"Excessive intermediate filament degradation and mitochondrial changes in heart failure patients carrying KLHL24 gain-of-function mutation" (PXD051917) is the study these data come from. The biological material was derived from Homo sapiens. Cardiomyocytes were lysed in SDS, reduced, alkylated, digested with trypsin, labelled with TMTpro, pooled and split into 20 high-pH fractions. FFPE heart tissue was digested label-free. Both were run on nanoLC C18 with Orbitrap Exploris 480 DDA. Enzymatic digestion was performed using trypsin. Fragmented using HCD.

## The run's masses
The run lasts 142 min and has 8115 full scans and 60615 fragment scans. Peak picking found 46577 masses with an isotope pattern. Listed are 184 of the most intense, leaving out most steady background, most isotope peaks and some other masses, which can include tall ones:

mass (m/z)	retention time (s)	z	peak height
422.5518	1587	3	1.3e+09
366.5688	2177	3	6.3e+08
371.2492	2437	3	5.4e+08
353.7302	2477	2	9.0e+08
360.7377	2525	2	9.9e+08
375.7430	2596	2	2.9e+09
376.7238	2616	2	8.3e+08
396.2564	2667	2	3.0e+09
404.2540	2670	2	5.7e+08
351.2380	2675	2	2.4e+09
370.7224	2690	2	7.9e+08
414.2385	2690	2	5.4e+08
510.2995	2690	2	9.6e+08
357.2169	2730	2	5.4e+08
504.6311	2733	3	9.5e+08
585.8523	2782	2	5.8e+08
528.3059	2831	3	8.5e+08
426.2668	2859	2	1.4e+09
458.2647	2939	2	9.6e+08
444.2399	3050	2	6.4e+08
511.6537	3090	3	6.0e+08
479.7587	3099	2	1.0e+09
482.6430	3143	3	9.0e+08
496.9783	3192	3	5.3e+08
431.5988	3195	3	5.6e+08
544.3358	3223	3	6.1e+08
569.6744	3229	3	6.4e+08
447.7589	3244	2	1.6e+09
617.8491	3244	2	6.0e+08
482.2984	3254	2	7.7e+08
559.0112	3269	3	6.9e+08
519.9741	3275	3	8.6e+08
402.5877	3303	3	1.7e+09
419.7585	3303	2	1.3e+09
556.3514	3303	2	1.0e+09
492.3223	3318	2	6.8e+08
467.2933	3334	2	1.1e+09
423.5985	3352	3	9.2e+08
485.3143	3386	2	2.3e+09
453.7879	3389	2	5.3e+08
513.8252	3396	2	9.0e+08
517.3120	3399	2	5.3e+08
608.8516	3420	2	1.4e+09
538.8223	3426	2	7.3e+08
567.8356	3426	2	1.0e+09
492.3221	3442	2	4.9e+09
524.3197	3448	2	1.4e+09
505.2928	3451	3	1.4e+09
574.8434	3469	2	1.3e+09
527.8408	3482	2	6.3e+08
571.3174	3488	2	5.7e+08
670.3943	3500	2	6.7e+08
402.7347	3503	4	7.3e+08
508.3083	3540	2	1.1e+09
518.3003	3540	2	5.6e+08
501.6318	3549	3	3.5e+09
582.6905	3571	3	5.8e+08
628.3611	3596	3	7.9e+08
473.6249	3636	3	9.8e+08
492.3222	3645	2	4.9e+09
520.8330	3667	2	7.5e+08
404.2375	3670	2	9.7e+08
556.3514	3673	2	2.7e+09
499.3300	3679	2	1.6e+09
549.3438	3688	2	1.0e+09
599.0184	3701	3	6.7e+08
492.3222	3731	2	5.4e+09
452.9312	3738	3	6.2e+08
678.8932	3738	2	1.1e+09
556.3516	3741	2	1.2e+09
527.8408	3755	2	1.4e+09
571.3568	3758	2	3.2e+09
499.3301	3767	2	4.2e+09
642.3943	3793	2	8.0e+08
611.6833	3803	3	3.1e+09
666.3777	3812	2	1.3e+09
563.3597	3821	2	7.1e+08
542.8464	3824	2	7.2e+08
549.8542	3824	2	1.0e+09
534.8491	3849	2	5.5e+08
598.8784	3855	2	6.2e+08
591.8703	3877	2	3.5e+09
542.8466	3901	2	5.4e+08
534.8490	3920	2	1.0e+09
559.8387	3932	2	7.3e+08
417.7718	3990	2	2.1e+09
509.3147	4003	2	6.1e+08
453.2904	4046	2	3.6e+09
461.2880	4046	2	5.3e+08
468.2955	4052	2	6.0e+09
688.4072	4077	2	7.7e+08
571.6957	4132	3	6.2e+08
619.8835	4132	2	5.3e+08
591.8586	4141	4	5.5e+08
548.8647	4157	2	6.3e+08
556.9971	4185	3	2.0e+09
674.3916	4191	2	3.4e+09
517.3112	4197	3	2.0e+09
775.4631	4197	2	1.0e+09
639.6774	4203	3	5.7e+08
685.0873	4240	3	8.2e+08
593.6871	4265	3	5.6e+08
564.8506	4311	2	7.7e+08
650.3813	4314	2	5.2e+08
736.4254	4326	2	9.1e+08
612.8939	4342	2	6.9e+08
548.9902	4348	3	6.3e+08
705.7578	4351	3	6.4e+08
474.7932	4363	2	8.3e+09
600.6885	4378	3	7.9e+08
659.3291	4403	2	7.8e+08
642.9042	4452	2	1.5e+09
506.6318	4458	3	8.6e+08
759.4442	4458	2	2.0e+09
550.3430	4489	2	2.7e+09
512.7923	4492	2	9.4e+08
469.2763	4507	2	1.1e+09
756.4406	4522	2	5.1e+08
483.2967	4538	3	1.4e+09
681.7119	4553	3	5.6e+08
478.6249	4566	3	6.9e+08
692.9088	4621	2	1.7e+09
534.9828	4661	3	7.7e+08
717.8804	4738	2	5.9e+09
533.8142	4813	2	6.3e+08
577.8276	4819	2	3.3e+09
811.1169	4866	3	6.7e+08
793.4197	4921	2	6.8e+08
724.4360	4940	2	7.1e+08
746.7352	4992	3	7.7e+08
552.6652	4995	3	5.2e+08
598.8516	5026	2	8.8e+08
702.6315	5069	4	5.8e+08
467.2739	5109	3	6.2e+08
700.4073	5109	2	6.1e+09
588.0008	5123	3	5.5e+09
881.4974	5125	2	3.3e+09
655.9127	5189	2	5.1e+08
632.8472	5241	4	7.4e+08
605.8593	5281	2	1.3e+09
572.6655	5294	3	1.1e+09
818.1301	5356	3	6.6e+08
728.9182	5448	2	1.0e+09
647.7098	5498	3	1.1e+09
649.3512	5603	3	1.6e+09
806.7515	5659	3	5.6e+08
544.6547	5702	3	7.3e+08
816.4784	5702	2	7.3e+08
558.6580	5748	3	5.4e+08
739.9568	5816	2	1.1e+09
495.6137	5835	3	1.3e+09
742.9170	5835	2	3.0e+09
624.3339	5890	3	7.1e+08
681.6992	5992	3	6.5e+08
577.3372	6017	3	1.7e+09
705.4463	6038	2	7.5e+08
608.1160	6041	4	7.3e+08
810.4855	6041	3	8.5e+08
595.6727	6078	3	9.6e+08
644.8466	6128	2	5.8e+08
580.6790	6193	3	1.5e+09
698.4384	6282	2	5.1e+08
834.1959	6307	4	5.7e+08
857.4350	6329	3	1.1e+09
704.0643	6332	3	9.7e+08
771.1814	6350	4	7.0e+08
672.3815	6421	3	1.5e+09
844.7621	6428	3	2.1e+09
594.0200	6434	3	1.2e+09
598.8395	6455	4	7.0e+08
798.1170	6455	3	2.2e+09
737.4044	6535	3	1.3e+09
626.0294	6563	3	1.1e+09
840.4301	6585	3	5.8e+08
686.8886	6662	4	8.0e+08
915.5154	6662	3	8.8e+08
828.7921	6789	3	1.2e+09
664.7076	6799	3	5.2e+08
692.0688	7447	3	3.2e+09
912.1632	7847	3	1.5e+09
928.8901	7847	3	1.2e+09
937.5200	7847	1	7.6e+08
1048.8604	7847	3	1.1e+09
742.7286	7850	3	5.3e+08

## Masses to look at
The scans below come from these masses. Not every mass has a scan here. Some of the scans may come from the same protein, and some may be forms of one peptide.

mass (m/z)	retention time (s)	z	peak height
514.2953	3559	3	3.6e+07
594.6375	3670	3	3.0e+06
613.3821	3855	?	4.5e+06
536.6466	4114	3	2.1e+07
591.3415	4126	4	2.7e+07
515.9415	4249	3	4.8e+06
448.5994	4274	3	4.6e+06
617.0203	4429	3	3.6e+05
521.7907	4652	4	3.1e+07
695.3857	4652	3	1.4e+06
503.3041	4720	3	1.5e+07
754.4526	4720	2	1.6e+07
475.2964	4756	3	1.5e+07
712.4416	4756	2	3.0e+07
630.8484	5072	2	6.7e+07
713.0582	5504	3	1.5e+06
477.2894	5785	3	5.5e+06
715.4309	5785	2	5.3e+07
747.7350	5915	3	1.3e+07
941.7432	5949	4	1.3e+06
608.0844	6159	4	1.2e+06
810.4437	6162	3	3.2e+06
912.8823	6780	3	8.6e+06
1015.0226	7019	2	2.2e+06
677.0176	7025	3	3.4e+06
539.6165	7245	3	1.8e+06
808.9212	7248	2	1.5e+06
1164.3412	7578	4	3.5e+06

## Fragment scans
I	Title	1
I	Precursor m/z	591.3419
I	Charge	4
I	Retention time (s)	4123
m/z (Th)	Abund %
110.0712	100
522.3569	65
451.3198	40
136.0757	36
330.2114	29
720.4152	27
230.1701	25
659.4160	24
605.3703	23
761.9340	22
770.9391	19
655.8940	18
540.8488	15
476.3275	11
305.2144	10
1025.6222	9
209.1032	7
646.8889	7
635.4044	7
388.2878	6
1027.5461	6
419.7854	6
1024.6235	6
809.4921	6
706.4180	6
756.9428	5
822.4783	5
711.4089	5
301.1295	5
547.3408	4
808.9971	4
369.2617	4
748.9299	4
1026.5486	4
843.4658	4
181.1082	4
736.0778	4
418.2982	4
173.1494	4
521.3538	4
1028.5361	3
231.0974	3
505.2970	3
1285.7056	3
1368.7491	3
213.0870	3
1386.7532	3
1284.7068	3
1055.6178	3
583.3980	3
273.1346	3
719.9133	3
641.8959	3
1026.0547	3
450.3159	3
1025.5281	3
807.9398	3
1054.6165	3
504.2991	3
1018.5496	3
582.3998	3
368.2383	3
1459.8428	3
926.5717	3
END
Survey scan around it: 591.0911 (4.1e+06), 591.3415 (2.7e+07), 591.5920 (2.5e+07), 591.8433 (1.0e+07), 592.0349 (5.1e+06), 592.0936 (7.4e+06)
Peak annotations: 451.32 y1, 522.36 y2, 659.42 y3, 330.21 y3(2+), 822.48 y4, 369.26 b1(2+), 419.79 b2(2+), 476.33 b3(2+), 540.85 b4(2+), 605.37 b5(2+), 655.89 b6(2+), 720.42 b7(2+), 770.94 b8(2+), 646.89 b6-18(2+), 711.41 b7-18(2+), 761.93 b8-18(2+), 843.47 b9-18(2+), 181.11 internal HA-28, 209.10 internal HA, 213.09 internal ET-18, 231.10 internal ET, 273.13 internal YH-28, 301.13 internal YH, 110.07 Imm-H, 136.08 Imm-Y, 305.21 cleaved tag
Sequence: (tmtpro)-K(tmtpro)TLEETETYHAK(tmtpro)
Confidence: 0.99
Other contenders: none close
Protein: Myomesin-1 (MYOM1, P52179)

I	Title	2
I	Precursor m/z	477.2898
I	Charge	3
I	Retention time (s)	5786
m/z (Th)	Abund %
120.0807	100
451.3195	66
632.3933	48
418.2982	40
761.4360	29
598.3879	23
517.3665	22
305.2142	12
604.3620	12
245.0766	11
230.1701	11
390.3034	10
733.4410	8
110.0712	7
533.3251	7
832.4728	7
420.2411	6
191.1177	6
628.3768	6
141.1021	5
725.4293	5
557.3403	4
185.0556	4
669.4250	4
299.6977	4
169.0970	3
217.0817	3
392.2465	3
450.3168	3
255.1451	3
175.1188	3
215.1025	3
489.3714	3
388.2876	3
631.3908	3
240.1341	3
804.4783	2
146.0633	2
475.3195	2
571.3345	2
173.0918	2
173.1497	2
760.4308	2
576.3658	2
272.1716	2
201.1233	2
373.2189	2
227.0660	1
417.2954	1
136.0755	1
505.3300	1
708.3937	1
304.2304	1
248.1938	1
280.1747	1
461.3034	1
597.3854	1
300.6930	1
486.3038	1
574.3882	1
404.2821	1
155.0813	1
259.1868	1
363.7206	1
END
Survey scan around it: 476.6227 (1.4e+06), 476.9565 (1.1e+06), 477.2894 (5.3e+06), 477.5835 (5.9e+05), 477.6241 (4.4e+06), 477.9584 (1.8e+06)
Peak annotations: 451.32 y1, 598.39 y2, 299.70 y2(2+), 669.43 y3, 418.30 b1, 517.37 b2, 632.39 b3, 761.44 b4, 832.47 b5, 390.30 a1, 489.37 a2, 733.44 a4, 804.48 a5, 215.10 internal VD, 217.08 internal DE-28, 227.07 internal DE-18, 245.08 internal DE, 120.08 Imm-F, 305.21 cleaved tag
Sequence: (tmtpro)-LVDEAFK(tmtpro)
Confidence: 0.99
Other contenders: none close
Protein: Myomesin-1 (MYOM1, P52179)

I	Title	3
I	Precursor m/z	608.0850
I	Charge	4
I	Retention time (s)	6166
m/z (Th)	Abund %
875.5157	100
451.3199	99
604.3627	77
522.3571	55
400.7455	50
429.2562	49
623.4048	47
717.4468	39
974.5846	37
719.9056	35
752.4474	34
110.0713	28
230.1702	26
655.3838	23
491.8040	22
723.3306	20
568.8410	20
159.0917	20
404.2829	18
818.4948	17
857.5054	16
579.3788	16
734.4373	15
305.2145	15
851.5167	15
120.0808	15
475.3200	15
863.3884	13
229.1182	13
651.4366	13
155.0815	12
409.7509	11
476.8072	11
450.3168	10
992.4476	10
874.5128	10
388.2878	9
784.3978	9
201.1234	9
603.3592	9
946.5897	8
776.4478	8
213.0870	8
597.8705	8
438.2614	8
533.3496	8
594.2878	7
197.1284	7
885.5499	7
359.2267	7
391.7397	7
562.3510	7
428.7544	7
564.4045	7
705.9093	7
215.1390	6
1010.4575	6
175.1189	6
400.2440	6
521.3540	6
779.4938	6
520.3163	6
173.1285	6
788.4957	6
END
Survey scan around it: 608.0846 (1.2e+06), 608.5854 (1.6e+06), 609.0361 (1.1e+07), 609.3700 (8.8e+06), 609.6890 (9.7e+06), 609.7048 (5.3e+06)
Peak annotations: 451.32 y1, 564.40 y2, 651.44 y3, 788.50 y4, 885.55 y5, 491.80 y6(2+), 520.32 y7(2+), 568.84 y8(2+), 594.29 b2, 723.33 b3, 1010.46 b5, 752.45 y12-17(2+), 992.45 b5-18, 110.07 Imm-H, 159.09 Imm-W, 305.21 cleaved tag
Sequence: (tmtpro)-C(cam)EEWTIAVPGPPHSLK(tmtpro)
Confidence: 0.98
Other contenders: none close
Protein: Myomesin-1 (MYOM1, P52179)
Likely co-fragmented peptide: (tmtpro)-VAEITGVVETAK(tmtpro), 3+, precursor 609.04. Ions: 475.32 b2, 522.36 y2, 604.36 b3, 623.40 y3, 717.45 b4, 818.49 b5, 851.52 y5, 875.52 b6, 974.58 b7

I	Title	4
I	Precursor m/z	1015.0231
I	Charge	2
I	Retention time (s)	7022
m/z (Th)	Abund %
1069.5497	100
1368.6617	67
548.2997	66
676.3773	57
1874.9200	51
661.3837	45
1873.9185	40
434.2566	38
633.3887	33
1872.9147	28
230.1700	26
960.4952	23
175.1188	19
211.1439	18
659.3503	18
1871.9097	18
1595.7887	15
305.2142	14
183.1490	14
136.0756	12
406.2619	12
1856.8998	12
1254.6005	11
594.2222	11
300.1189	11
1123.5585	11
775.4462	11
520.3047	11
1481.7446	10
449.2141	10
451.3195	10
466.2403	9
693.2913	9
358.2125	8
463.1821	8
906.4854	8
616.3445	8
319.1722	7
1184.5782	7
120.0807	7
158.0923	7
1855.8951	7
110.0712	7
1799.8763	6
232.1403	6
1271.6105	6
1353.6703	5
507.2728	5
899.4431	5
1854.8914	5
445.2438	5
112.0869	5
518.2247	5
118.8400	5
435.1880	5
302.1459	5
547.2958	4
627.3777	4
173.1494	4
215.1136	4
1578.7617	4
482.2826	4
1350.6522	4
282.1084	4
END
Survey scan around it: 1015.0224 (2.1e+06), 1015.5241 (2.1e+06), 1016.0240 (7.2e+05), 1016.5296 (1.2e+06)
Peak annotations: 175.12 y1, 232.14 y2, 319.17 y3, 466.24 y4, 676.38 y6, 775.45 y7, 906.49 y8, 1069.55 y9, 1184.58 y10, 1271.61 y11, 1368.66 y12, 1481.74 y13, 1595.79 y14, 434.26 b1, 548.30 b2, 661.38 b3, 960.50 b6, 1123.56 b7, 1254.60 b8, 1353.67 b9, 158.09 y1-17, 215.11 y2-17, 302.15 y3-17, 449.21 y4-17, 659.35 y6-17, 1350.65 y12-18, 1578.76 y14-17, 406.26 a1, 520.30 a2, 633.39 a3, 183.15 internal LP-28, 211.14 internal LP, 282.11 internal PSD-18, 300.12 internal PSD, 358.21 internal PIF, 445.24 internal PIFS, 463.18 internal PSDY, 594.22 internal PSDYM, 693.29 internal PSDYMV, 112.09 Imm-R-17, 120.08 Imm-F, 136.08 Imm-Y, 305.21 cleaved tag
Sequence: (tmtpro)-ENLPSDYMVPIFSGR
Confidence: 0.99
Other contenders: none close
Protein: Myomesin-1 (MYOM1, P52179)

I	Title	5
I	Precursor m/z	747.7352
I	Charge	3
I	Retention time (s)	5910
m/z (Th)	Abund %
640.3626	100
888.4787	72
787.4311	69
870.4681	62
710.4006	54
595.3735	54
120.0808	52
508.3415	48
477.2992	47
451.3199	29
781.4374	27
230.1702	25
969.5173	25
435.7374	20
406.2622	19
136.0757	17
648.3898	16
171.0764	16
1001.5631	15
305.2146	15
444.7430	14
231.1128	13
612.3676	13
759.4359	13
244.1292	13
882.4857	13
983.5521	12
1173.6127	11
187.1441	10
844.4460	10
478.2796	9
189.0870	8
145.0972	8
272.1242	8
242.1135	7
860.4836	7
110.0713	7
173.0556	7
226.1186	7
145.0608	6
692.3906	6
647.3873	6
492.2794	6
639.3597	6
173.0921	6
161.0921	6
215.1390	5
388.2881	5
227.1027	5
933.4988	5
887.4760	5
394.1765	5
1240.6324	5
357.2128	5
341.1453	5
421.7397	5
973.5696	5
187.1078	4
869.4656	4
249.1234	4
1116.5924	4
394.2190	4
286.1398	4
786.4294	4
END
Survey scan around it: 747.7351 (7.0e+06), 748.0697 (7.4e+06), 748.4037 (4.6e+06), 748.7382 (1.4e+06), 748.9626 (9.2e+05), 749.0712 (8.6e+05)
Peak annotations: 451.32 y1, 508.34 y2, 595.37 y3, 710.40 y4, 781.44 y5, 882.49 y6, 969.52 y7, 1240.63 y10, 406.26 b1, 477.30 b2, 640.36 b3, 787.43 b4, 888.48 b5, 1001.56 b6, 1116.59 b7, 1173.61 b8, 692.39 y4-18, 870.47 b5-18, 983.55 b6-18, 612.37 a3, 759.44 a4, 860.48 a5, 973.57 a6, 145.06 internal SG, 145.10 internal TA-28, 161.09 internal ST-28, 171.08 internal ST-18, 173.06 internal N(deam)G, 173.09 internal TA, 187.11 internal VS, 187.14 internal TI-28, 189.09 internal ST, 215.14 internal TI, 226.12 internal GVS-18, 231.11 internal FT-18, 244.13 internal GVS, 249.12 internal FT, 272.12 internal N(deam)GV, 286.14 internal IN(deam)G, 120.08 Imm-F, 136.08 Imm-Y, 305.21 cleaved tag
Sequence: (tmtpro)-TAYFTIN(deam)GVSTADSGK(tmtpro)
Confidence: 0.99
Other contenders: none close
Protein: Myomesin-1 (MYOM1, P52179)

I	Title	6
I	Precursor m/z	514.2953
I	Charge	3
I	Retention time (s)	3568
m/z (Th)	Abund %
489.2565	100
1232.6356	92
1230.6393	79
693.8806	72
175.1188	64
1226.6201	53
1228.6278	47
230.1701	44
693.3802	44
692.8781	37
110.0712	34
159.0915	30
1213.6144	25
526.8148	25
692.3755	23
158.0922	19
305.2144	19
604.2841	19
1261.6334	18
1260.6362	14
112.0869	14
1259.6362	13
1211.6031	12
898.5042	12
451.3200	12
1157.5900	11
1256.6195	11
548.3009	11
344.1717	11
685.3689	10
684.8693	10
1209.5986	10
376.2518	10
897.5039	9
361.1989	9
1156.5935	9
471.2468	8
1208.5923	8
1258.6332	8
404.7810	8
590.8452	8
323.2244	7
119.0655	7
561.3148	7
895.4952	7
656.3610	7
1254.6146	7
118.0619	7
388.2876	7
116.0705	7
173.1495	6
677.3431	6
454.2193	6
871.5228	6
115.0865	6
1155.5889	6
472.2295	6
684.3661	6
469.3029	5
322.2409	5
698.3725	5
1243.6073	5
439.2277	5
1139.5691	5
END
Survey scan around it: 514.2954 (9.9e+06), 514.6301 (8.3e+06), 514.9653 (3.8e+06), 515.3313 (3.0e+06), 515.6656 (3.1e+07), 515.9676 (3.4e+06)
Peak annotations: 175.12 y1, 361.20 y2, 489.26 y3, 604.28 y4, 376.25 b1, 404.78 b2(2+), 469.30 b3(2+), 526.81 b4(2+), 590.85 b5(2+), 158.09 y1-17, 344.17 y2-17, 471.25 y3-18, 472.23 y3-17, 112.09 Imm-R-17, 159.09 Imm-W, 305.21 cleaved tag
Sequence: (tmtpro)-AK(tmtpro)EDQWR
Confidence: 0.99
Other contenders: none close
Protein: Myomesin-1 (MYOM1, P52179)

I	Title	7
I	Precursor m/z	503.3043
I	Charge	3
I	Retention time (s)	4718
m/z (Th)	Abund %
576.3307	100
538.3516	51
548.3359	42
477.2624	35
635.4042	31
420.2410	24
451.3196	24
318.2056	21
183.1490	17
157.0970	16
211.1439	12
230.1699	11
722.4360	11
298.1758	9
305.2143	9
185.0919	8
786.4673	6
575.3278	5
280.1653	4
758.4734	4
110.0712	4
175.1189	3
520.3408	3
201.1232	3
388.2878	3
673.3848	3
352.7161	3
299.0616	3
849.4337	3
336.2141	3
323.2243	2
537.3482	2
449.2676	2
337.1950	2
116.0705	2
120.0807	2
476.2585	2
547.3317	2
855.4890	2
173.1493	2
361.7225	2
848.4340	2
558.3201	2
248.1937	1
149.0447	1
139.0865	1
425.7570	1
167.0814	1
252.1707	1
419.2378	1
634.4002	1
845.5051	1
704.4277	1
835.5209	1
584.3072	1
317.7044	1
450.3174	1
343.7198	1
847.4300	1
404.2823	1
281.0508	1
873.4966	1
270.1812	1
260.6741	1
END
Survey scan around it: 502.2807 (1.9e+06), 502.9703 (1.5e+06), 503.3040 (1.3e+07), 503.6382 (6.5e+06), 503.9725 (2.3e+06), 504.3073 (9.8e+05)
Peak annotations: 451.32 y1, 538.35 y2, 635.40 y3, 318.21 y3(2+), 722.44 y4, 361.72 y4(2+), 835.52 y5, 420.24 b1, 477.26 b2, 576.33 b3, 673.38 b4, 786.47 b5, 873.50 b6, 520.34 y2-18, 260.67 y2-18(2+), 704.43 y4-18, 352.72 y4-18(2+), 558.32 b3-18, 855.49 b6-18, 449.27 a2, 548.34 a3, 758.47 a5, 845.51 a6, 157.10 internal GV, 167.08 internal SP-18, 183.15 internal PL-28, 185.09 internal SP, 201.12 internal LS, 211.14 internal PL, 280.17 internal PLS-18, 298.18 internal PLS, 305.21 cleaved tag
Sequence: (tmtpro)-N(deam)GVPLSPSK(tmtpro)
Confidence: 0.99
Other contenders: none close
Protein: Myomesin-1 (MYOM1, P52179)

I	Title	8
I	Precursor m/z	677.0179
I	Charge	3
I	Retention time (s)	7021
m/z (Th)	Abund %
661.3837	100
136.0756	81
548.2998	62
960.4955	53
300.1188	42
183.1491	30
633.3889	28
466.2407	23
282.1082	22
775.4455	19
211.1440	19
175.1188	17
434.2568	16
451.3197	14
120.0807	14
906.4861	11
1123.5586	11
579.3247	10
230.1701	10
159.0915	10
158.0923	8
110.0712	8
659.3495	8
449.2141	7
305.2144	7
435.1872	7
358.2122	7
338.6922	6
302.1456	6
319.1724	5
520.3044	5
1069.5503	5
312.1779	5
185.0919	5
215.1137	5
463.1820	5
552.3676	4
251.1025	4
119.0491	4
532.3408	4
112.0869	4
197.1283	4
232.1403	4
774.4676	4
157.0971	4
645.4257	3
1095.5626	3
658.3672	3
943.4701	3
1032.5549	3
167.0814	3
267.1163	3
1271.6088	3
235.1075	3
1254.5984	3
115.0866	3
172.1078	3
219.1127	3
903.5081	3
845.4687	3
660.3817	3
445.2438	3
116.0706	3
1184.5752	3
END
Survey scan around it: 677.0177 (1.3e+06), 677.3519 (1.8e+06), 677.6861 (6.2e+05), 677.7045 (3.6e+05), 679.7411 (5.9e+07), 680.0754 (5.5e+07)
Same neutral mass as scan 4, in a different charge state and at about the same time. Recurring here: scan 4's y2, y3, y4, y7, y8, y9, y10 and y11.
Peak annotations: 175.12 y1, 232.14 y2, 319.17 y3, 466.24 y4, 579.32 y5, 338.69 y6(2+), 775.45 y7, 906.49 y8, 1069.55 y9, 1184.58 y10, 1271.61 y11, 434.26 b1, 548.30 b2, 661.38 b3, 845.47 b5, 960.50 b6, 1123.56 b7, 1254.60 b8, 158.09 y1-17, 215.11 y2-17, 302.15 y3-17, 449.21 y4-17, 658.37 y6-18, 659.35 y6-17, 943.47 b6-17, 520.30 a2, 633.39 a3, 1095.56 a7, 157.10 internal PS-28, 167.08 internal PS-18, 183.15 internal LP-28, 185.09 internal PS, 197.13 internal VP, 211.14 internal LP, 235.11 internal FS, 282.11 internal PSD-18, 300.12 internal PSD, 358.21 internal PIF, 445.24 internal PIFS, 463.18 internal PSDY, 112.09 Imm-R-17, 120.08 Imm-F, 136.08 Imm-Y, 305.21 cleaved tag
Sequence: (tmtpro)-ENLPSDYMVPIFSGR
Confidence: 0.99
Other contenders: none close
Protein: Myomesin-1 (MYOM1, P52179)
Likely co-fragmented peptide: (tmtpro)-NLLEEEWNFTK(tmtpro), 3+, precursor 677.71. Ions: 451.32 y1, 532.34 b2, 552.37 y2, 645.43 b3, 774.47 b4, 903.51 b5, 1032.55 b6

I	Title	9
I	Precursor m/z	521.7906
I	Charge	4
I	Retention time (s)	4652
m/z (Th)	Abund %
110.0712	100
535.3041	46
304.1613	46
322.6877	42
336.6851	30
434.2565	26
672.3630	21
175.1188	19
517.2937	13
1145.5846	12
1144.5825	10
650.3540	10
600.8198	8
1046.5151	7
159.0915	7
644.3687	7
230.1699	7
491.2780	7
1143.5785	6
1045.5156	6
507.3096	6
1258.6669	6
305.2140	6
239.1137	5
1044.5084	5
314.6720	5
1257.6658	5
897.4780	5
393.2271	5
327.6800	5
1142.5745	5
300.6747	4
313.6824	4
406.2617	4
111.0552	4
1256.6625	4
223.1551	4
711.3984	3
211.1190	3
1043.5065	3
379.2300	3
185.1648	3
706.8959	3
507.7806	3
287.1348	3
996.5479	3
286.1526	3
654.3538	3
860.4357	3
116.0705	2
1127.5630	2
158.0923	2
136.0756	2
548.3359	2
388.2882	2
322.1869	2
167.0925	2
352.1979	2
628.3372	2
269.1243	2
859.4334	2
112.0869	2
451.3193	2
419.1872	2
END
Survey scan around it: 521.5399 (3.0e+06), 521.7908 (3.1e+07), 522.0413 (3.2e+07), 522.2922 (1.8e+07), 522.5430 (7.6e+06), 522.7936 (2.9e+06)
Peak annotations: 175.12 y1, 304.16 y2, 419.19 y3, 507.78 y5(2+), 600.82 y6(2+), 650.35 y7(2+), 706.90 y8(2+), 434.26 b1, 535.30 b2, 672.36 b3, 336.69 b3(2+), 393.23 b4(2+), 158.09 y1-17, 286.15 y2-18, 287.13 y2-17, 996.55 y5-18, 654.35 b3-18, 327.68 b3-18(2+), 406.26 a1, 507.31 a2, 644.37 a3, 211.12 internal TH-28, 239.11 internal TH, 352.20 internal THI, 548.34 internal K(tmtpro)D, 711.40 internal YK(tmtpro)D, 897.48 internal WYK(tmtpro)D, 110.07 Imm-H, 112.09 Imm-R-17, 136.08 Imm-Y, 159.09 Imm-W, 305.21 cleaved tag
Sequence: (tmtpro)-ETHIVWYK(tmtpro)DER
Confidence: 0.99
Other contenders: none close
Protein: Myomesin-1 (MYOM1, P52179)

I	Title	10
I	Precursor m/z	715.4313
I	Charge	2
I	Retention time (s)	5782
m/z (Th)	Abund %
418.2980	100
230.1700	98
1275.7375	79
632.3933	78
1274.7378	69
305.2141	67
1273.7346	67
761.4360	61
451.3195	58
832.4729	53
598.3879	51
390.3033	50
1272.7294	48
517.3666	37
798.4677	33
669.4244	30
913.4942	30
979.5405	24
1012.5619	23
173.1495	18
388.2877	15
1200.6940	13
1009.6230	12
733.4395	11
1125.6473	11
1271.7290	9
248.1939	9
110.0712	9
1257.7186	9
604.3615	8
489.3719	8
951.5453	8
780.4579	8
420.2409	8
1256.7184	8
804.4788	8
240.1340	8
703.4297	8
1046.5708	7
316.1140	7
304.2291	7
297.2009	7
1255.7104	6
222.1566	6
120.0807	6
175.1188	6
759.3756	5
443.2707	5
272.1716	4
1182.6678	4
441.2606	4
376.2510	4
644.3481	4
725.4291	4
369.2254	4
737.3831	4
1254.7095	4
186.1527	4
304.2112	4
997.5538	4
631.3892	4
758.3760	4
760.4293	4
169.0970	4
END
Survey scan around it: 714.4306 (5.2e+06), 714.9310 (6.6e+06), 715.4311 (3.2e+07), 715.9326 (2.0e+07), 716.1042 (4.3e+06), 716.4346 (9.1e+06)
Same neutral mass as scan 2, in a different charge state and at about the same time. Shared peaks include scan 2's b1, b2, b3, b4, b5, y1, y2 and y3.
Peak annotations: 451.32 y1, 598.39 y2, 669.42 y3, 798.47 y4, 913.49 y5, 1012.56 y6, 418.30 b1, 517.37 b2, 632.39 b3, 761.44 b4, 832.47 b5, 979.54 b6, 780.46 y4-18, 390.30 a1, 489.37 a2, 733.44 a4, 804.48 a5, 951.55 a6, 316.11 internal DEA, 120.08 Imm-F, 305.21 cleaved tag
Sequence: (tmtpro)-LVDEAFK(tmtpro)
Confidence: 0.99
Other contenders: none close
Protein: Myomesin-1 (MYOM1, P52179)

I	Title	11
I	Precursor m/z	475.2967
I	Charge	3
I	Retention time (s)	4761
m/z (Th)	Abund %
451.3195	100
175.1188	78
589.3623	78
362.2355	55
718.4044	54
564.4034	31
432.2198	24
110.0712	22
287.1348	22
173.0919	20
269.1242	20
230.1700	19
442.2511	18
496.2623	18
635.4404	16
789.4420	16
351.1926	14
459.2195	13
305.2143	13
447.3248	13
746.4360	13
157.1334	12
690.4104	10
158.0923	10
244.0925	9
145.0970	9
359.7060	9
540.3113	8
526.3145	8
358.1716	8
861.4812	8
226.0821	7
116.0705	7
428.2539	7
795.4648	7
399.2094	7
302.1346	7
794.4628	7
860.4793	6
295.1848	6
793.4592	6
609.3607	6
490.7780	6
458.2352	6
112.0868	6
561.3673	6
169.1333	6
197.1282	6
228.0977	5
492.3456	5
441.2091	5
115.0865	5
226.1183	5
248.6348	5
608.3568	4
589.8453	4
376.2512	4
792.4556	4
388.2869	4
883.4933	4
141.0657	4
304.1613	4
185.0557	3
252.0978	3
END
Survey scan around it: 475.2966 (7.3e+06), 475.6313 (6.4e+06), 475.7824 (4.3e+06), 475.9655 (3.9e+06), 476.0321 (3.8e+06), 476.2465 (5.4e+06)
Peak annotations: 451.32 y1, 564.40 y2, 635.44 y3, 362.24 b1, 589.36 b3, 718.40 b4, 789.44 b5, 860.48 b6, 447.32 a2, 561.37 a3, 690.41 a4, 226.08 internal NE-18, 244.09 internal NE, 305.21 cleaved tag
Sequence: (tmtpro)-GLNEAAIK(tmtpro)
Confidence: 0.99
Other contenders: none close
Protein: Myomesin-1 (MYOM1, P52179)
Likely co-fragmented peptide: (tmtpro)-AIQEHPVVLLPSHR, 4+, precursor 475.78. Ions: 175.12 y1, 399.21 y3, 496.26 y4, 746.44 b4, 883.49 b5

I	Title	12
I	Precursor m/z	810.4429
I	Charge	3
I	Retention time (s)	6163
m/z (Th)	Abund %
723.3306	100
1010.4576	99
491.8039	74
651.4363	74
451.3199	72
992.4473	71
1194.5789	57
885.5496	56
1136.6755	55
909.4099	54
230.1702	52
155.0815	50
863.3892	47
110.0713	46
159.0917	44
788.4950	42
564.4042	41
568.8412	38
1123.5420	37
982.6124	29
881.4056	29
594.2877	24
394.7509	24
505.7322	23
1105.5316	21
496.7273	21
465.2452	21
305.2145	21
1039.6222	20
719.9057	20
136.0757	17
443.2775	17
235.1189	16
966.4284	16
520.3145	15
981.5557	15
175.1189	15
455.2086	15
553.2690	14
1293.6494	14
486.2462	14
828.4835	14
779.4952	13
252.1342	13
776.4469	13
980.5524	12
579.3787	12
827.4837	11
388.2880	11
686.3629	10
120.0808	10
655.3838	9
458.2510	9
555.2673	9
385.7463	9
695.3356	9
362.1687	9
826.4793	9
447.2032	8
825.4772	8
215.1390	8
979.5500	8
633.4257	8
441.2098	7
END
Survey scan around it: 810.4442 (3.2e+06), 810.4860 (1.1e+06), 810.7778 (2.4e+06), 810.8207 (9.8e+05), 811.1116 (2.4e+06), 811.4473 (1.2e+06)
Same neutral mass as scan 3, at another charge and at about the same time. The peaks in common include scan 3's y1, y2, y3, y4, y5, y6(2+), y7(2+) and y8(2+).
Peak annotations: 451.32 y1, 564.40 y2, 651.44 y3, 788.50 y4, 394.75 y4(2+), 885.55 y5, 443.28 y5(2+), 491.80 y6(2+), 1039.62 y7, 520.31 y7(2+), 1136.68 y8, 568.84 y8(2+), 465.25 b1, 594.29 b2, 723.33 b3, 909.41 b4, 1010.46 b5, 1123.54 b6, 1194.58 b7, 1293.65 b8, 633.43 y3-18, 385.75 y4-18(2+), 992.45 b5-18, 1105.53 b6-18, 695.34 a3, 155.08 internal PG, 215.14 internal TI, 235.12 internal PH, 252.13 internal PGP, 486.25 internal PGPPH, 110.07 Imm-H, 159.09 Imm-W, 305.21 cleaved tag
Sequence: (tmtpro)-C(cam)EEWTIAVPGPPHSLK(tmtpro)
Confidence: 0.99
Other contenders: none close
Protein: Myomesin-1 (MYOM1, P52179)

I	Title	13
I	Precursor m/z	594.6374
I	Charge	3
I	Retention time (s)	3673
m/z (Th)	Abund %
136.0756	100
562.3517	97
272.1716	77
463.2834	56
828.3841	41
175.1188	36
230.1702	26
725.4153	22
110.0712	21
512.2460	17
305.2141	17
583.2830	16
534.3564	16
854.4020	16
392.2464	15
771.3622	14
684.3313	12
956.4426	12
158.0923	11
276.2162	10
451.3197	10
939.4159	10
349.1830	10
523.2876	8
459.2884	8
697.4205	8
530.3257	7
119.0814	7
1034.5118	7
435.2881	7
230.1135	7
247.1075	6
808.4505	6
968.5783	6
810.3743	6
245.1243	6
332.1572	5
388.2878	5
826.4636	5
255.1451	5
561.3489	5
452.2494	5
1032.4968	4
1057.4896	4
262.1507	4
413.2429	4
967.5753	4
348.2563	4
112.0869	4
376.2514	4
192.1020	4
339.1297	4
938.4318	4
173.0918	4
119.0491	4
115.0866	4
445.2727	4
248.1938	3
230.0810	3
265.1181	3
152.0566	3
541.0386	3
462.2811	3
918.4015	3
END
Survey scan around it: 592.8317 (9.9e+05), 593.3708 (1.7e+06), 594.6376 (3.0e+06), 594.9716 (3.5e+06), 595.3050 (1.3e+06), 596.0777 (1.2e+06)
Peak annotations: 175.12 y1, 262.15 y2, 349.18 y3, 512.25 y4, 583.28 y5, 684.33 y6, 771.36 y7, 828.38 y8, 956.44 y9, 1057.49 y10, 392.25 b1, 463.28 b2, 562.35 b3, 725.42 b4, 826.46 b5, 158.09 y1-17, 245.12 y2-17, 332.16 y3-17, 810.37 y8-18, 938.43 y9-18, 939.42 y9-17, 445.27 b2-18, 808.45 b5-18, 435.29 a2, 534.36 a3, 697.42 a4, 173.09 internal TA, 230.11 internal TQ, 247.11 internal YT-18, 265.12 internal YT, 112.09 Imm-R-17, 136.08 Imm-Y, 305.21 cleaved tag
Sequence: (tmtpro)-SAVYTQGSTAYSSR
Confidence: 0.99
Other contenders: none close
Protein: Myomesin-1 (MYOM1, P52179)

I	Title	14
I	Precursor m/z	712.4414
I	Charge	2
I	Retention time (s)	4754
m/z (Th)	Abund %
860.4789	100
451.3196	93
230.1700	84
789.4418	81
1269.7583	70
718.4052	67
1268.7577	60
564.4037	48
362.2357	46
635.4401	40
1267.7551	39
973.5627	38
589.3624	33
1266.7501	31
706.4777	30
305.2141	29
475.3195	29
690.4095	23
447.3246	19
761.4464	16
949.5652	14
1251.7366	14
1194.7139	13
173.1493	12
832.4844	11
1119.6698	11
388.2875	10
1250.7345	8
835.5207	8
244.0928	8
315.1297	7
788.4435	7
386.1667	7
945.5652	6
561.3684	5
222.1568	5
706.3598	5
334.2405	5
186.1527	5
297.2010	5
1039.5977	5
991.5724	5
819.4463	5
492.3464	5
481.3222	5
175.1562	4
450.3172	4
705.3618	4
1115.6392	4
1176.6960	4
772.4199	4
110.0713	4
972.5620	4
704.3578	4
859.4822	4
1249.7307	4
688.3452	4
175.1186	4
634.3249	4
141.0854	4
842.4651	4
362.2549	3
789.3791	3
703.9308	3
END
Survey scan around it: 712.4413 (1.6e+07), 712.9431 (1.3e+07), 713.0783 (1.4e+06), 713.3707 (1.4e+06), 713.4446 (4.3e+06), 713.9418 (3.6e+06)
The same neutral mass as scan 11, in a different charge state and at about the same time. Recurring here: that scan's b1, b3, b4, b5, b6, y1, y2 and y3.
Peak annotations: 451.32 y1, 564.40 y2, 635.44 y3, 706.48 y4, 835.52 y5, 949.57 y6, 362.24 b1, 475.32 b2, 589.36 b3, 718.41 b4, 789.44 b5, 860.48 b6, 973.56 b7, 772.42 b5-17, 842.47 b6-18, 334.24 a1, 447.32 a2, 561.37 a3, 690.41 a4, 761.45 a5, 832.48 a6, 945.57 a7, 703.93 precursor-17(2+), 244.09 internal NE, 315.13 internal NEA, 386.17 internal NEAA, 305.21 cleaved tag
Sequence: (tmtpro)-GLNEAAIK(tmtpro)
Confidence: 0.99
Other contenders: none close
Protein: Myomesin-1 (MYOM1, P52179)

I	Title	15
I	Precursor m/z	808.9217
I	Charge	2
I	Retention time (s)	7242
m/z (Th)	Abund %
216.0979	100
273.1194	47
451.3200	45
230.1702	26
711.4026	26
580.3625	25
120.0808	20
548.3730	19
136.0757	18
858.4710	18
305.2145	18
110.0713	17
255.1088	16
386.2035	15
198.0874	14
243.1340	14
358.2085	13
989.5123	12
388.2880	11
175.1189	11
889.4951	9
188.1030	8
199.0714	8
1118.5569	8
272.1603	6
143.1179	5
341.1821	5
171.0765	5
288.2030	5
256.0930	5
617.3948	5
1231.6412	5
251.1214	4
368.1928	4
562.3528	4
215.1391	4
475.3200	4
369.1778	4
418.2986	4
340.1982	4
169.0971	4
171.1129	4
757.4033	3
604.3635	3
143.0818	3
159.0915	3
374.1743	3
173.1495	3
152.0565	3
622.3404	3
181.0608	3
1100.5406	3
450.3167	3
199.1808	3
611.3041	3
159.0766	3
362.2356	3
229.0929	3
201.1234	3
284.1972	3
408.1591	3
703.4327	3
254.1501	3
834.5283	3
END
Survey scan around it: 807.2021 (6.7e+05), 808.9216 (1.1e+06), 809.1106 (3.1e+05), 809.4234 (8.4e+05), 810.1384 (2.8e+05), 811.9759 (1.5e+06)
Peak annotations: 451.32 y1, 580.36 y2, 711.40 y3, 858.47 y4, 989.51 y5, 1118.56 y6, 1231.64 y7, 216.10 b2, 273.12 b3, 386.20 b4, 562.35 y2-18, 1100.54 y6-18, 198.09 b2-18, 199.07 b2-17, 255.11 b3-18, 256.09 b3-17, 368.19 b4-18, 369.18 b4-17, 611.30 b6-17, 188.10 a2, 358.21 a4, 143.12 internal GI-28, 159.08 internal TG, 171.11 internal GI, 215.14 internal IE-28, 243.13 internal IE, 254.15 internal TGI-18, 272.16 internal TGI, 284.20 internal GII, 374.17 internal IEM, 408.16 internal EMF, 120.08 Imm-F, 305.21 cleaved tag
Sequence: NTGIIEMFMEK(tmtpro)
Confidence: 0.99
Other contenders: none close
Protein: Myomesin-1 (MYOM1, P52179)

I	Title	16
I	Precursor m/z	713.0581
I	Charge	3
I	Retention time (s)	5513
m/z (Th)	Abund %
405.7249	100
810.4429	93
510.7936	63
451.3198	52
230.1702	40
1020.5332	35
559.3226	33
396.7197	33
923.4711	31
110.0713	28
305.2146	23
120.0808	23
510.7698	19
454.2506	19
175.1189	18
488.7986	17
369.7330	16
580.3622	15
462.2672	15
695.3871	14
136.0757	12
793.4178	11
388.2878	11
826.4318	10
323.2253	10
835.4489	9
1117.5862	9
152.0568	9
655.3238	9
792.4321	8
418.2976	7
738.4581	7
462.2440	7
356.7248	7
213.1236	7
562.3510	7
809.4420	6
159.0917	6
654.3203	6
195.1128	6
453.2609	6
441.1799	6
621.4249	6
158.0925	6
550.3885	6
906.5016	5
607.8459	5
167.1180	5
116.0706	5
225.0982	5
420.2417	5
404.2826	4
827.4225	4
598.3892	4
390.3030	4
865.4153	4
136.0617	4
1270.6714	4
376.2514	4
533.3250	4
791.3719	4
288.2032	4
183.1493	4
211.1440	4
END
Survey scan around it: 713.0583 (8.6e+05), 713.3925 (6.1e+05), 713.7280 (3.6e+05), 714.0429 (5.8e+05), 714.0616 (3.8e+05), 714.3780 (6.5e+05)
Peak annotations: 451.32 y1, 580.36 y2, 695.39 y3, 826.43 y4, 462.24 y5(2+), 1020.53 y6, 510.77 y6(2+), 1117.59 y7, 810.44 b4, 405.72 b4(2+), 462.27 b5(2+), 510.79 b6(2+), 559.32 b7(2+), 607.85 b8(2+), 562.35 y2-18, 792.43 b4-18, 793.42 b4-17, 396.72 b4-18(2+), 906.50 b5-17, 453.26 b5-18(2+), 167.12 internal PP-28, 183.15 internal IP-28, 195.11 internal PP, 211.14 internal IP, 441.18 internal PPMD, 120.08 Imm-F, 305.21 cleaved tag
Sequence: (tmtpro)-RSFDIPPPPMDEK(tmtpro)
Confidence: 0.99
Other contenders: none close
Protein: Phosphoglycerate mutase 2 (PGAM2, P15259)

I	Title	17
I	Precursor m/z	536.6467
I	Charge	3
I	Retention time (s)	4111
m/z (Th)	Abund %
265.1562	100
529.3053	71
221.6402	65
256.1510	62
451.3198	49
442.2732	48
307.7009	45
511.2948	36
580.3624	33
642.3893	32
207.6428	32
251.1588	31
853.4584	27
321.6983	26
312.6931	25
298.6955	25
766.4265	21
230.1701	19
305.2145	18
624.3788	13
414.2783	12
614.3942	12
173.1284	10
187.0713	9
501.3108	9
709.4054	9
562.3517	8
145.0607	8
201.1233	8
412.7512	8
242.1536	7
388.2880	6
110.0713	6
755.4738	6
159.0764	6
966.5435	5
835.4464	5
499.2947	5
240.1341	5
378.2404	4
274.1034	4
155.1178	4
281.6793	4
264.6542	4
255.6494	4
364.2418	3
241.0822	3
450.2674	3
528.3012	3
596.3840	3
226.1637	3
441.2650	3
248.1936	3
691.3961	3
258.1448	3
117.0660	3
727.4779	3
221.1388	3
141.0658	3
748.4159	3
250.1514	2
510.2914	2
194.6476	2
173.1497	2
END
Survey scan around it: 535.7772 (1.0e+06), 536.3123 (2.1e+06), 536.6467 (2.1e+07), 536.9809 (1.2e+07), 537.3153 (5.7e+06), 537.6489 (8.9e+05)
Peak annotations: 451.32 y1, 226.16 y1(2+), 580.36 y2, 709.41 y3, 766.43 y4, 853.46 y5, 966.54 y6, 442.27 b1, 221.64 b1(2+), 529.31 b2, 265.16 b2(2+), 642.39 b3, 321.70 b3(2+), 755.47 b4, 378.24 b4(2+), 450.27 b6(2+), 562.35 y2-18, 281.68 y2-18(2+), 691.40 y3-18, 748.42 y4-18, 835.45 y5-18, 511.29 b2-18, 256.15 b2-18(2+), 624.38 b3-18, 312.69 b3-18(2+), 412.75 b5-18(2+), 441.27 b6-18(2+), 414.28 a1, 501.31 a2, 614.39 a3, 727.48 a4, 117.07 internal SG-28, 145.06 internal SG, 159.08 internal GE-28, 173.13 internal SL-28, 187.07 internal GE, 201.12 internal SL, 240.13 internal LSG-18, 258.14 internal LSG, 274.10 internal SGE, 110.07 Imm-H, 305.21 cleaved tag
Sequence: (tmtpro)-HSLLSGEEK(tmtpro)
Confidence: 0.99
Other contenders: none close
Protein: Myomesin-1 (MYOM1, P52179)

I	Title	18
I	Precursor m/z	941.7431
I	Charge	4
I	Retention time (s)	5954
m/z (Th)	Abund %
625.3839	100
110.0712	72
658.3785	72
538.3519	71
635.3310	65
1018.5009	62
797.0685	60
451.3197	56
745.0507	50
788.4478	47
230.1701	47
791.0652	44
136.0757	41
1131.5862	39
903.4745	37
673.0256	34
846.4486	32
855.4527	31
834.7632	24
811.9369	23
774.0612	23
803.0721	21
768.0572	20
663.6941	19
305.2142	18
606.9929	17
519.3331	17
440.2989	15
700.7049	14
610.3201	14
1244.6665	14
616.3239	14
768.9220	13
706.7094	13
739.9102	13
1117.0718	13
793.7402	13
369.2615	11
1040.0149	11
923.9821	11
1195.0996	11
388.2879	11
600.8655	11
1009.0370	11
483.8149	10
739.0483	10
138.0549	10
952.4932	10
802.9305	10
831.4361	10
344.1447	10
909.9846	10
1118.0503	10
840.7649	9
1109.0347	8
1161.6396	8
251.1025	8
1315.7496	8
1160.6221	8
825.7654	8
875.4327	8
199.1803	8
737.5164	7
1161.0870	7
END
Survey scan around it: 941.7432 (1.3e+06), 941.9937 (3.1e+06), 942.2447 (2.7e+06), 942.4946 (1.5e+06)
Peak annotations: 451.32 y1, 538.35 y2, 625.38 y3, 788.45 y4, 903.47 y5, 1018.50 y6, 1131.59 y7, 1244.67 y8, 737.52 b1, 369.26 b1(2+), 440.30 b3(2+), 483.81 b4(2+), 519.33 b5(2+), 600.87 b6(2+), 1315.75 b7, 658.38 b7(2+), 739.91 b8(2+), 811.94 b10(2+), 855.45 b11(2+), 923.98 b12(2+), 616.32 b12(3+), 952.49 b13(2+), 635.33 b13(3+), 1009.04 b14(2+), 673.03 b14(3+), 706.71 b15(3+), 1117.07 b16(2+), 745.05 b16(3+), 774.06 b17(3+), 803.07 b18(3+), 840.76 b19(3+), 802.93 b10-18(2+), 846.45 b11-18(2+), 1195.10 b18-18(2+), 251.10 internal YS, 344.14 internal LDD, 110.07 Imm-H, 136.08 Imm-Y, 305.21 cleaved tag
Sequence: (tmtpro)-K(tmtpro)AASAYDYGSSHGLTDSSLLLDDYSSK(tmtpro)
Confidence: 0.99
Other contenders: none close
Protein: Myomesin-1 (MYOM1, P52179)

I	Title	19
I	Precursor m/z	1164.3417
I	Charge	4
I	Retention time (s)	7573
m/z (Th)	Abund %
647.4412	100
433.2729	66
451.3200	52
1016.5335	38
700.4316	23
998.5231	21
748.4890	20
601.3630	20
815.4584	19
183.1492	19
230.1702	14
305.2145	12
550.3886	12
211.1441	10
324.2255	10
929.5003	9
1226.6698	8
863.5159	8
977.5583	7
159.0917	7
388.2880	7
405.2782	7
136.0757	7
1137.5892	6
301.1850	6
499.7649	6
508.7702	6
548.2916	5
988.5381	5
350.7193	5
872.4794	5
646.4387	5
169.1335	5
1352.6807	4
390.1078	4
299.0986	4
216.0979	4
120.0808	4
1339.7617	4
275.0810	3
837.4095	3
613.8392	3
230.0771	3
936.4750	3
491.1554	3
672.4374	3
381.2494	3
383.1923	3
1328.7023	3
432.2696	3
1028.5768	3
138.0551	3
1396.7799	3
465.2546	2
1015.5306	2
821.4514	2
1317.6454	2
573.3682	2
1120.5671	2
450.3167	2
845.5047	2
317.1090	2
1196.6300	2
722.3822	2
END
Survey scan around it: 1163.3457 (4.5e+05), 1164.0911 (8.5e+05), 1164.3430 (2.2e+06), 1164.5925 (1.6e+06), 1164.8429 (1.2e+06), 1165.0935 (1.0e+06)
Peak annotations: 451.32 y1, 550.39 y2, 647.44 y3, 324.23 y3(2+), 748.49 y4, 863.52 y5, 977.56 y6, 1137.59 y7, 1352.68 y9, 433.27 b1, 601.36 b3, 700.43 b4, 815.46 b5, 872.48 b6, 929.50 b7, 1016.53 b8, 1226.67 b10, 1339.76 b11, 1396.78 b12, 1328.70 b19(2+), 845.50 y5-18, 1120.57 y7-17, 998.52 b8-18, 405.28 a1, 573.37 a3, 672.44 a4, 988.54 a8, 183.15 internal PI-28, 211.14 internal PI, 216.10 internal SQ, 230.08 internal ND, 275.08 internal C(cam)N, 317.11 internal DGGS, 381.25 internal PILG, 383.19 internal PAVD, 390.11 internal C(cam)ND, 491.16 internal C(cam)NDT, 722.38 internal K(tmtpro)C(cam)E, 821.45 internal IDK(tmtpro)C(cam), 837.41 internal DK(tmtpro)C(cam)E, 120.08 Imm-F, 136.08 Imm-Y, 159.09 Imm-W, 305.21 cleaved tag
Sequence: (tmtpro)-QPAVDGGSPILGYFIDK(tmtpro)C(cam)EVGTDSWSQC(cam)NDTPVK(tmtpro) picked at isotope +1
Confidence: 0.99
Other contenders: none close
Protein: Myomesin-1 (MYOM1, P52179)

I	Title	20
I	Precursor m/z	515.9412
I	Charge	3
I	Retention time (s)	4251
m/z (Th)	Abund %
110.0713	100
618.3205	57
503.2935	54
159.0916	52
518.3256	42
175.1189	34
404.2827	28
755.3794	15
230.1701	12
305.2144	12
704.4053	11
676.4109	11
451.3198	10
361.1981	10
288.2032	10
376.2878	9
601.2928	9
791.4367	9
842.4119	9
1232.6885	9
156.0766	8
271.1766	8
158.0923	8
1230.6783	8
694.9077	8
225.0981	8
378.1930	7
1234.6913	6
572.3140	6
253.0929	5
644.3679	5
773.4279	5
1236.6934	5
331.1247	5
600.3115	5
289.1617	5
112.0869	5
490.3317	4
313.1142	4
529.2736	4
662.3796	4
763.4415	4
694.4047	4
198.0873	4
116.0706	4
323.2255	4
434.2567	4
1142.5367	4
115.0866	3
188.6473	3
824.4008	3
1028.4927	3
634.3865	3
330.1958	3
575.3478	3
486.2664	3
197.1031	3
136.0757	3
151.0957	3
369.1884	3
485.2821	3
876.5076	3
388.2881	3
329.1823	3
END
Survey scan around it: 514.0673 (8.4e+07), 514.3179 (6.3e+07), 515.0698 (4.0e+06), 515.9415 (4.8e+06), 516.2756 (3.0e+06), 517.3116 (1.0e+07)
Peak annotations: 175.12 y1, 288.20 y2, 503.29 y5, 618.32 y6, 755.38 y7, 378.19 y7(2+), 842.41 y8, 1028.49 y9, 1142.54 y10, 404.28 b1, 518.33 b2, 704.41 b3, 791.44 b4, 158.09 y1-17, 271.18 y2-17, 485.28 y5-18, 486.27 y5-17, 600.31 y6-18, 601.29 y6-17, 369.19 y7-18(2+), 824.40 y8-18, 773.43 b4-18, 376.29 a1, 490.33 a2, 676.41 a3, 763.44 a4, 197.10 internal SH-28, 225.10 internal SH, 253.09 internal HN(deam), 329.18 internal GSAI, 331.12 internal N(deam)GSA, 110.07 Imm-H, 112.09 Imm-R-17, 159.09 Imm-W, 305.21 cleaved tag
Sequence: (tmtpro)-VNWSHN(deam)GSAIR
Confidence: 0.99
Other contenders: none close
Protein: Myomesin-1 (MYOM1, P52179)

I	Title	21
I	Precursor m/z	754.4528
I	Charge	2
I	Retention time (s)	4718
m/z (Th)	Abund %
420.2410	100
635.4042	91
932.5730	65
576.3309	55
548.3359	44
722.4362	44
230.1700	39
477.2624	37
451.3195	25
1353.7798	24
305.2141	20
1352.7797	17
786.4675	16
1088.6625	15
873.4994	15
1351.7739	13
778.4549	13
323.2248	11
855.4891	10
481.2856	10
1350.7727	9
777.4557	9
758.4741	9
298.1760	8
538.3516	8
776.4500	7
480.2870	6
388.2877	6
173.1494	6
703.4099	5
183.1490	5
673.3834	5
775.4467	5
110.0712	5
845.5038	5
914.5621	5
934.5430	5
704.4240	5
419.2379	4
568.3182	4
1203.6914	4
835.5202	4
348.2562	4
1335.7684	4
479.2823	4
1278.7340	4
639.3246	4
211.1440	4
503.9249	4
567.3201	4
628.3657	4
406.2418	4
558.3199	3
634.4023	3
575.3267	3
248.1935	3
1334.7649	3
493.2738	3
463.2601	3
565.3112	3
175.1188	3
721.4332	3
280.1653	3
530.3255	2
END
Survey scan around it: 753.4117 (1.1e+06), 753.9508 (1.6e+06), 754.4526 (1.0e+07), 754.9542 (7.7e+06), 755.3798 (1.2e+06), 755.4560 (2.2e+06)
Same neutral mass as scan 7, in a different charge state and at about the same time. Shared peaks include scan 7's b4, b5, b6, y1, y2, y3, y4 and y5.
Peak annotations: 451.32 y1, 538.35 y2, 635.40 y3, 722.44 y4, 835.52 y5, 932.57 y6, 1088.66 y8, 420.24 b1, 477.26 b2, 576.33 b3, 673.38 b4, 786.47 b5, 873.50 b6, 704.42 y4-18, 914.56 y6-18, 558.32 b3-18, 855.49 b6-18, 548.34 a3, 758.47 a5, 845.50 a6, 183.15 internal PL-28, 211.14 internal PL, 280.17 internal PLS-18, 298.18 internal PLS, 305.21 cleaved tag
Sequence: (tmtpro)-N(deam)GVPLSPSK(tmtpro)
Confidence: 0.99
Other contenders: none close
Protein: Myomesin-1 (MYOM1, P52179)

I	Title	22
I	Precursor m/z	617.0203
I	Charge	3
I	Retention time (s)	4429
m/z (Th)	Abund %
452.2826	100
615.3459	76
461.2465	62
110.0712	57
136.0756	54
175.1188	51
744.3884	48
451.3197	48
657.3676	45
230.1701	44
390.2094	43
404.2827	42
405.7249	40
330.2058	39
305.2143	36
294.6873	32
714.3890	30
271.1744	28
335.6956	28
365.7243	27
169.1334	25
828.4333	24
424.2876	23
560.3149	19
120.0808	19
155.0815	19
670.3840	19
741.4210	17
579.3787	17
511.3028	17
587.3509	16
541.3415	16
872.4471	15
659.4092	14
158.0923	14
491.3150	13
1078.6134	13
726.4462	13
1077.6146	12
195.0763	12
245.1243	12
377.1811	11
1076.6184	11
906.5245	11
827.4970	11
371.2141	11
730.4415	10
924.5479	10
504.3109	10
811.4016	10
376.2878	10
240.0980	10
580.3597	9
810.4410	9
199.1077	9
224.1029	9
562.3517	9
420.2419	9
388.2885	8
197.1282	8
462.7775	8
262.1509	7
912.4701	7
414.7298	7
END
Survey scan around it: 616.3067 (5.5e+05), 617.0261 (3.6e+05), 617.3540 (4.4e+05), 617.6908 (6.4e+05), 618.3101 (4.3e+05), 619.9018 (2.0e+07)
Peak annotations: 451.32 y1, 579.38 y2, 726.45 y3, 827.50 y4, 924.55 y5, 462.78 y5(2+), 511.30 y6(2+), 404.28 b1, 541.34 b2, 271.17 b2(2+), 670.38 b3, 335.70 b3(2+), 741.42 b4, 371.21 b4(2+), 414.73 b5(2+), 562.35 y2-17, 714.39 y10-18(2+), 810.44 b5-18, 405.72 b5-18(2+), 376.29 a1, 377.18 internal TFQ, 110.07 Imm-H, 120.08 Imm-F, 305.21 cleaved tag
Sequence: (tmtpro)-VHEASPPTFQK(tmtpro)
Confidence: 0.99
Other contenders: none close
Protein: Myomesin-1 (MYOM1, P52179)
Likely co-fragmented peptide: (tmtpro)-FYEQM(ox)NGPVAGASR, 3+, precursor 616.31. Ions: 175.12 y1, 262.15 y2, 390.21 y4, 461.25 y5, 560.31 y6, 615.35 b2, 657.37 y7, 744.39 b3, 828.43 y9, 872.45 b4

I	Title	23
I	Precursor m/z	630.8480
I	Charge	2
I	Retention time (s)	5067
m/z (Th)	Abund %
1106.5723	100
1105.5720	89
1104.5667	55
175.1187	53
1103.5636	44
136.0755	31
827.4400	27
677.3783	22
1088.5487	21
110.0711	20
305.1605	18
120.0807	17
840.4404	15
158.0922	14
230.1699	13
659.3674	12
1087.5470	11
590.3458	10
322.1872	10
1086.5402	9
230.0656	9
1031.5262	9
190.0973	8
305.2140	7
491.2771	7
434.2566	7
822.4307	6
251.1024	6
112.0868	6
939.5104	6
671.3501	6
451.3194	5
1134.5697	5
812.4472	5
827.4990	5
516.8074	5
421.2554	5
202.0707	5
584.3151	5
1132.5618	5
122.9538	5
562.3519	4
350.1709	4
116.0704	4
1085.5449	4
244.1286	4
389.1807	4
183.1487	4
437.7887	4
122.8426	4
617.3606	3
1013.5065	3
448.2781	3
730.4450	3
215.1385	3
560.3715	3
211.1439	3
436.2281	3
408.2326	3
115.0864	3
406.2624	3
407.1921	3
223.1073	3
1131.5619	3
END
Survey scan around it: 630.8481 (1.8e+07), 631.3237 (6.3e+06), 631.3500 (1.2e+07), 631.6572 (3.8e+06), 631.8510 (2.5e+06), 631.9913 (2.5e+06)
Peak annotations: 175.12 y1, 322.19 y2, 421.26 y3, 584.32 y4, 671.35 y5, 827.44 y7, 434.26 b1, 491.28 b2, 590.35 b3, 677.38 b4, 840.44 b5, 939.51 b6, 158.09 y1-17, 305.16 y2-17, 659.37 b4-18, 822.43 b5-18, 406.26 a1, 562.35 a3, 812.45 a5, 244.13 internal GVS, 350.17 internal VSY, 407.19 internal GVSY, 112.09 Imm-R-17, 120.08 Imm-F, 136.08 Imm-Y, 305.21 cleaved tag
Sequence: (tmtpro)-EGVSYVFR
Confidence: 0.99
Other contenders: none close
Protein: Myomesin-1 (MYOM1, P52179)

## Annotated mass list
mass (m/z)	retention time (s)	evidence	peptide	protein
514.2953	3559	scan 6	(tmtpro)-AK(tmtpro)EDQWR	MYOM1
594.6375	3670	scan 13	(tmtpro)-SAVYTQGSTAYSSR	MYOM1
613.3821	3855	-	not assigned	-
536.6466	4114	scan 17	(tmtpro)-HSLLSGEEK(tmtpro)	MYOM1
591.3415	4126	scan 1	(tmtpro)-K(tmtpro)TLEETETYHAK(tmtpro)	MYOM1
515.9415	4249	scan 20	(tmtpro)-VNWSHN(deam)GSAIR	MYOM1
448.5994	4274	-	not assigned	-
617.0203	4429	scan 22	(tmtpro)-VHEASPPTFQK(tmtpro)	MYOM1
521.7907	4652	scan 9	(tmtpro)-ETHIVWYK(tmtpro)DER	MYOM1
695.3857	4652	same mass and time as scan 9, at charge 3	(tmtpro)-ETHIVWYK(tmtpro)DER	MYOM1
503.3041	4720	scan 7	(tmtpro)-N(deam)GVPLSPSK(tmtpro)	MYOM1
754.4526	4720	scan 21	(tmtpro)-N(deam)GVPLSPSK(tmtpro)	MYOM1
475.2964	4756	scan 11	(tmtpro)-GLNEAAIK(tmtpro)	MYOM1
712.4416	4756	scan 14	(tmtpro)-GLNEAAIK(tmtpro)	MYOM1
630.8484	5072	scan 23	(tmtpro)-EGVSYVFR	MYOM1
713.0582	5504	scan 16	(tmtpro)-RSFDIPPPPMDEK(tmtpro)	PGAM2
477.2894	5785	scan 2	(tmtpro)-LVDEAFK(tmtpro)	MYOM1
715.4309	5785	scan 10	(tmtpro)-LVDEAFK(tmtpro)	MYOM1
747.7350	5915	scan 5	(tmtpro)-TAYFTIN(deam)GVSTADSGK(tmtpro)	MYOM1
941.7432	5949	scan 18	(tmtpro)-K(tmtpro)AASAYDYGSSHGLTDSSLLLDDYSSK(tmtpro)	MYOM1
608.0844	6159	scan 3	(tmtpro)-C(cam)EEWTIAVPGPPHSLK(tmtpro)	MYOM1
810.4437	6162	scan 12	(tmtpro)-C(cam)EEWTIAVPGPPHSLK(tmtpro)	MYOM1
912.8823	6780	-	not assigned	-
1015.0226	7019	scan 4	(tmtpro)-ENLPSDYMVPIFSGR	MYOM1
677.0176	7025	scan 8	(tmtpro)-ENLPSDYMVPIFSGR	MYOM1
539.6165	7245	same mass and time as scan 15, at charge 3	NTGIIEMFMEK(tmtpro)	MYOM1
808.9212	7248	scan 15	NTGIIEMFMEK(tmtpro)	MYOM1
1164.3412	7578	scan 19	(tmtpro)-QPAVDGGSPILGYFIDK(tmtpro)C(cam)EVGTDSWSQC(cam)NDTPVK(tmtpro) picked at isotope +1	MYOM1

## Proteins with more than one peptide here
- Scans 1, 2, 3, 4, 5, 6, 7, 8, 9, 10, 11, 12, 13, 14, 15, 17, 18, 19, 20, 21, 22 and 23: 17 peptides of Myomesin-1 (MYOM1, P52179). These scans cover residues 36-49, 85-111, 121-144, 256-267, 446-454, 532-565, 861-871, 1031-1046, 1082-1096, 1107-1114, 1297-1307, 1386-1396, 1443-1449, 1490-1500 and 1628-1643 of its 1685 residues.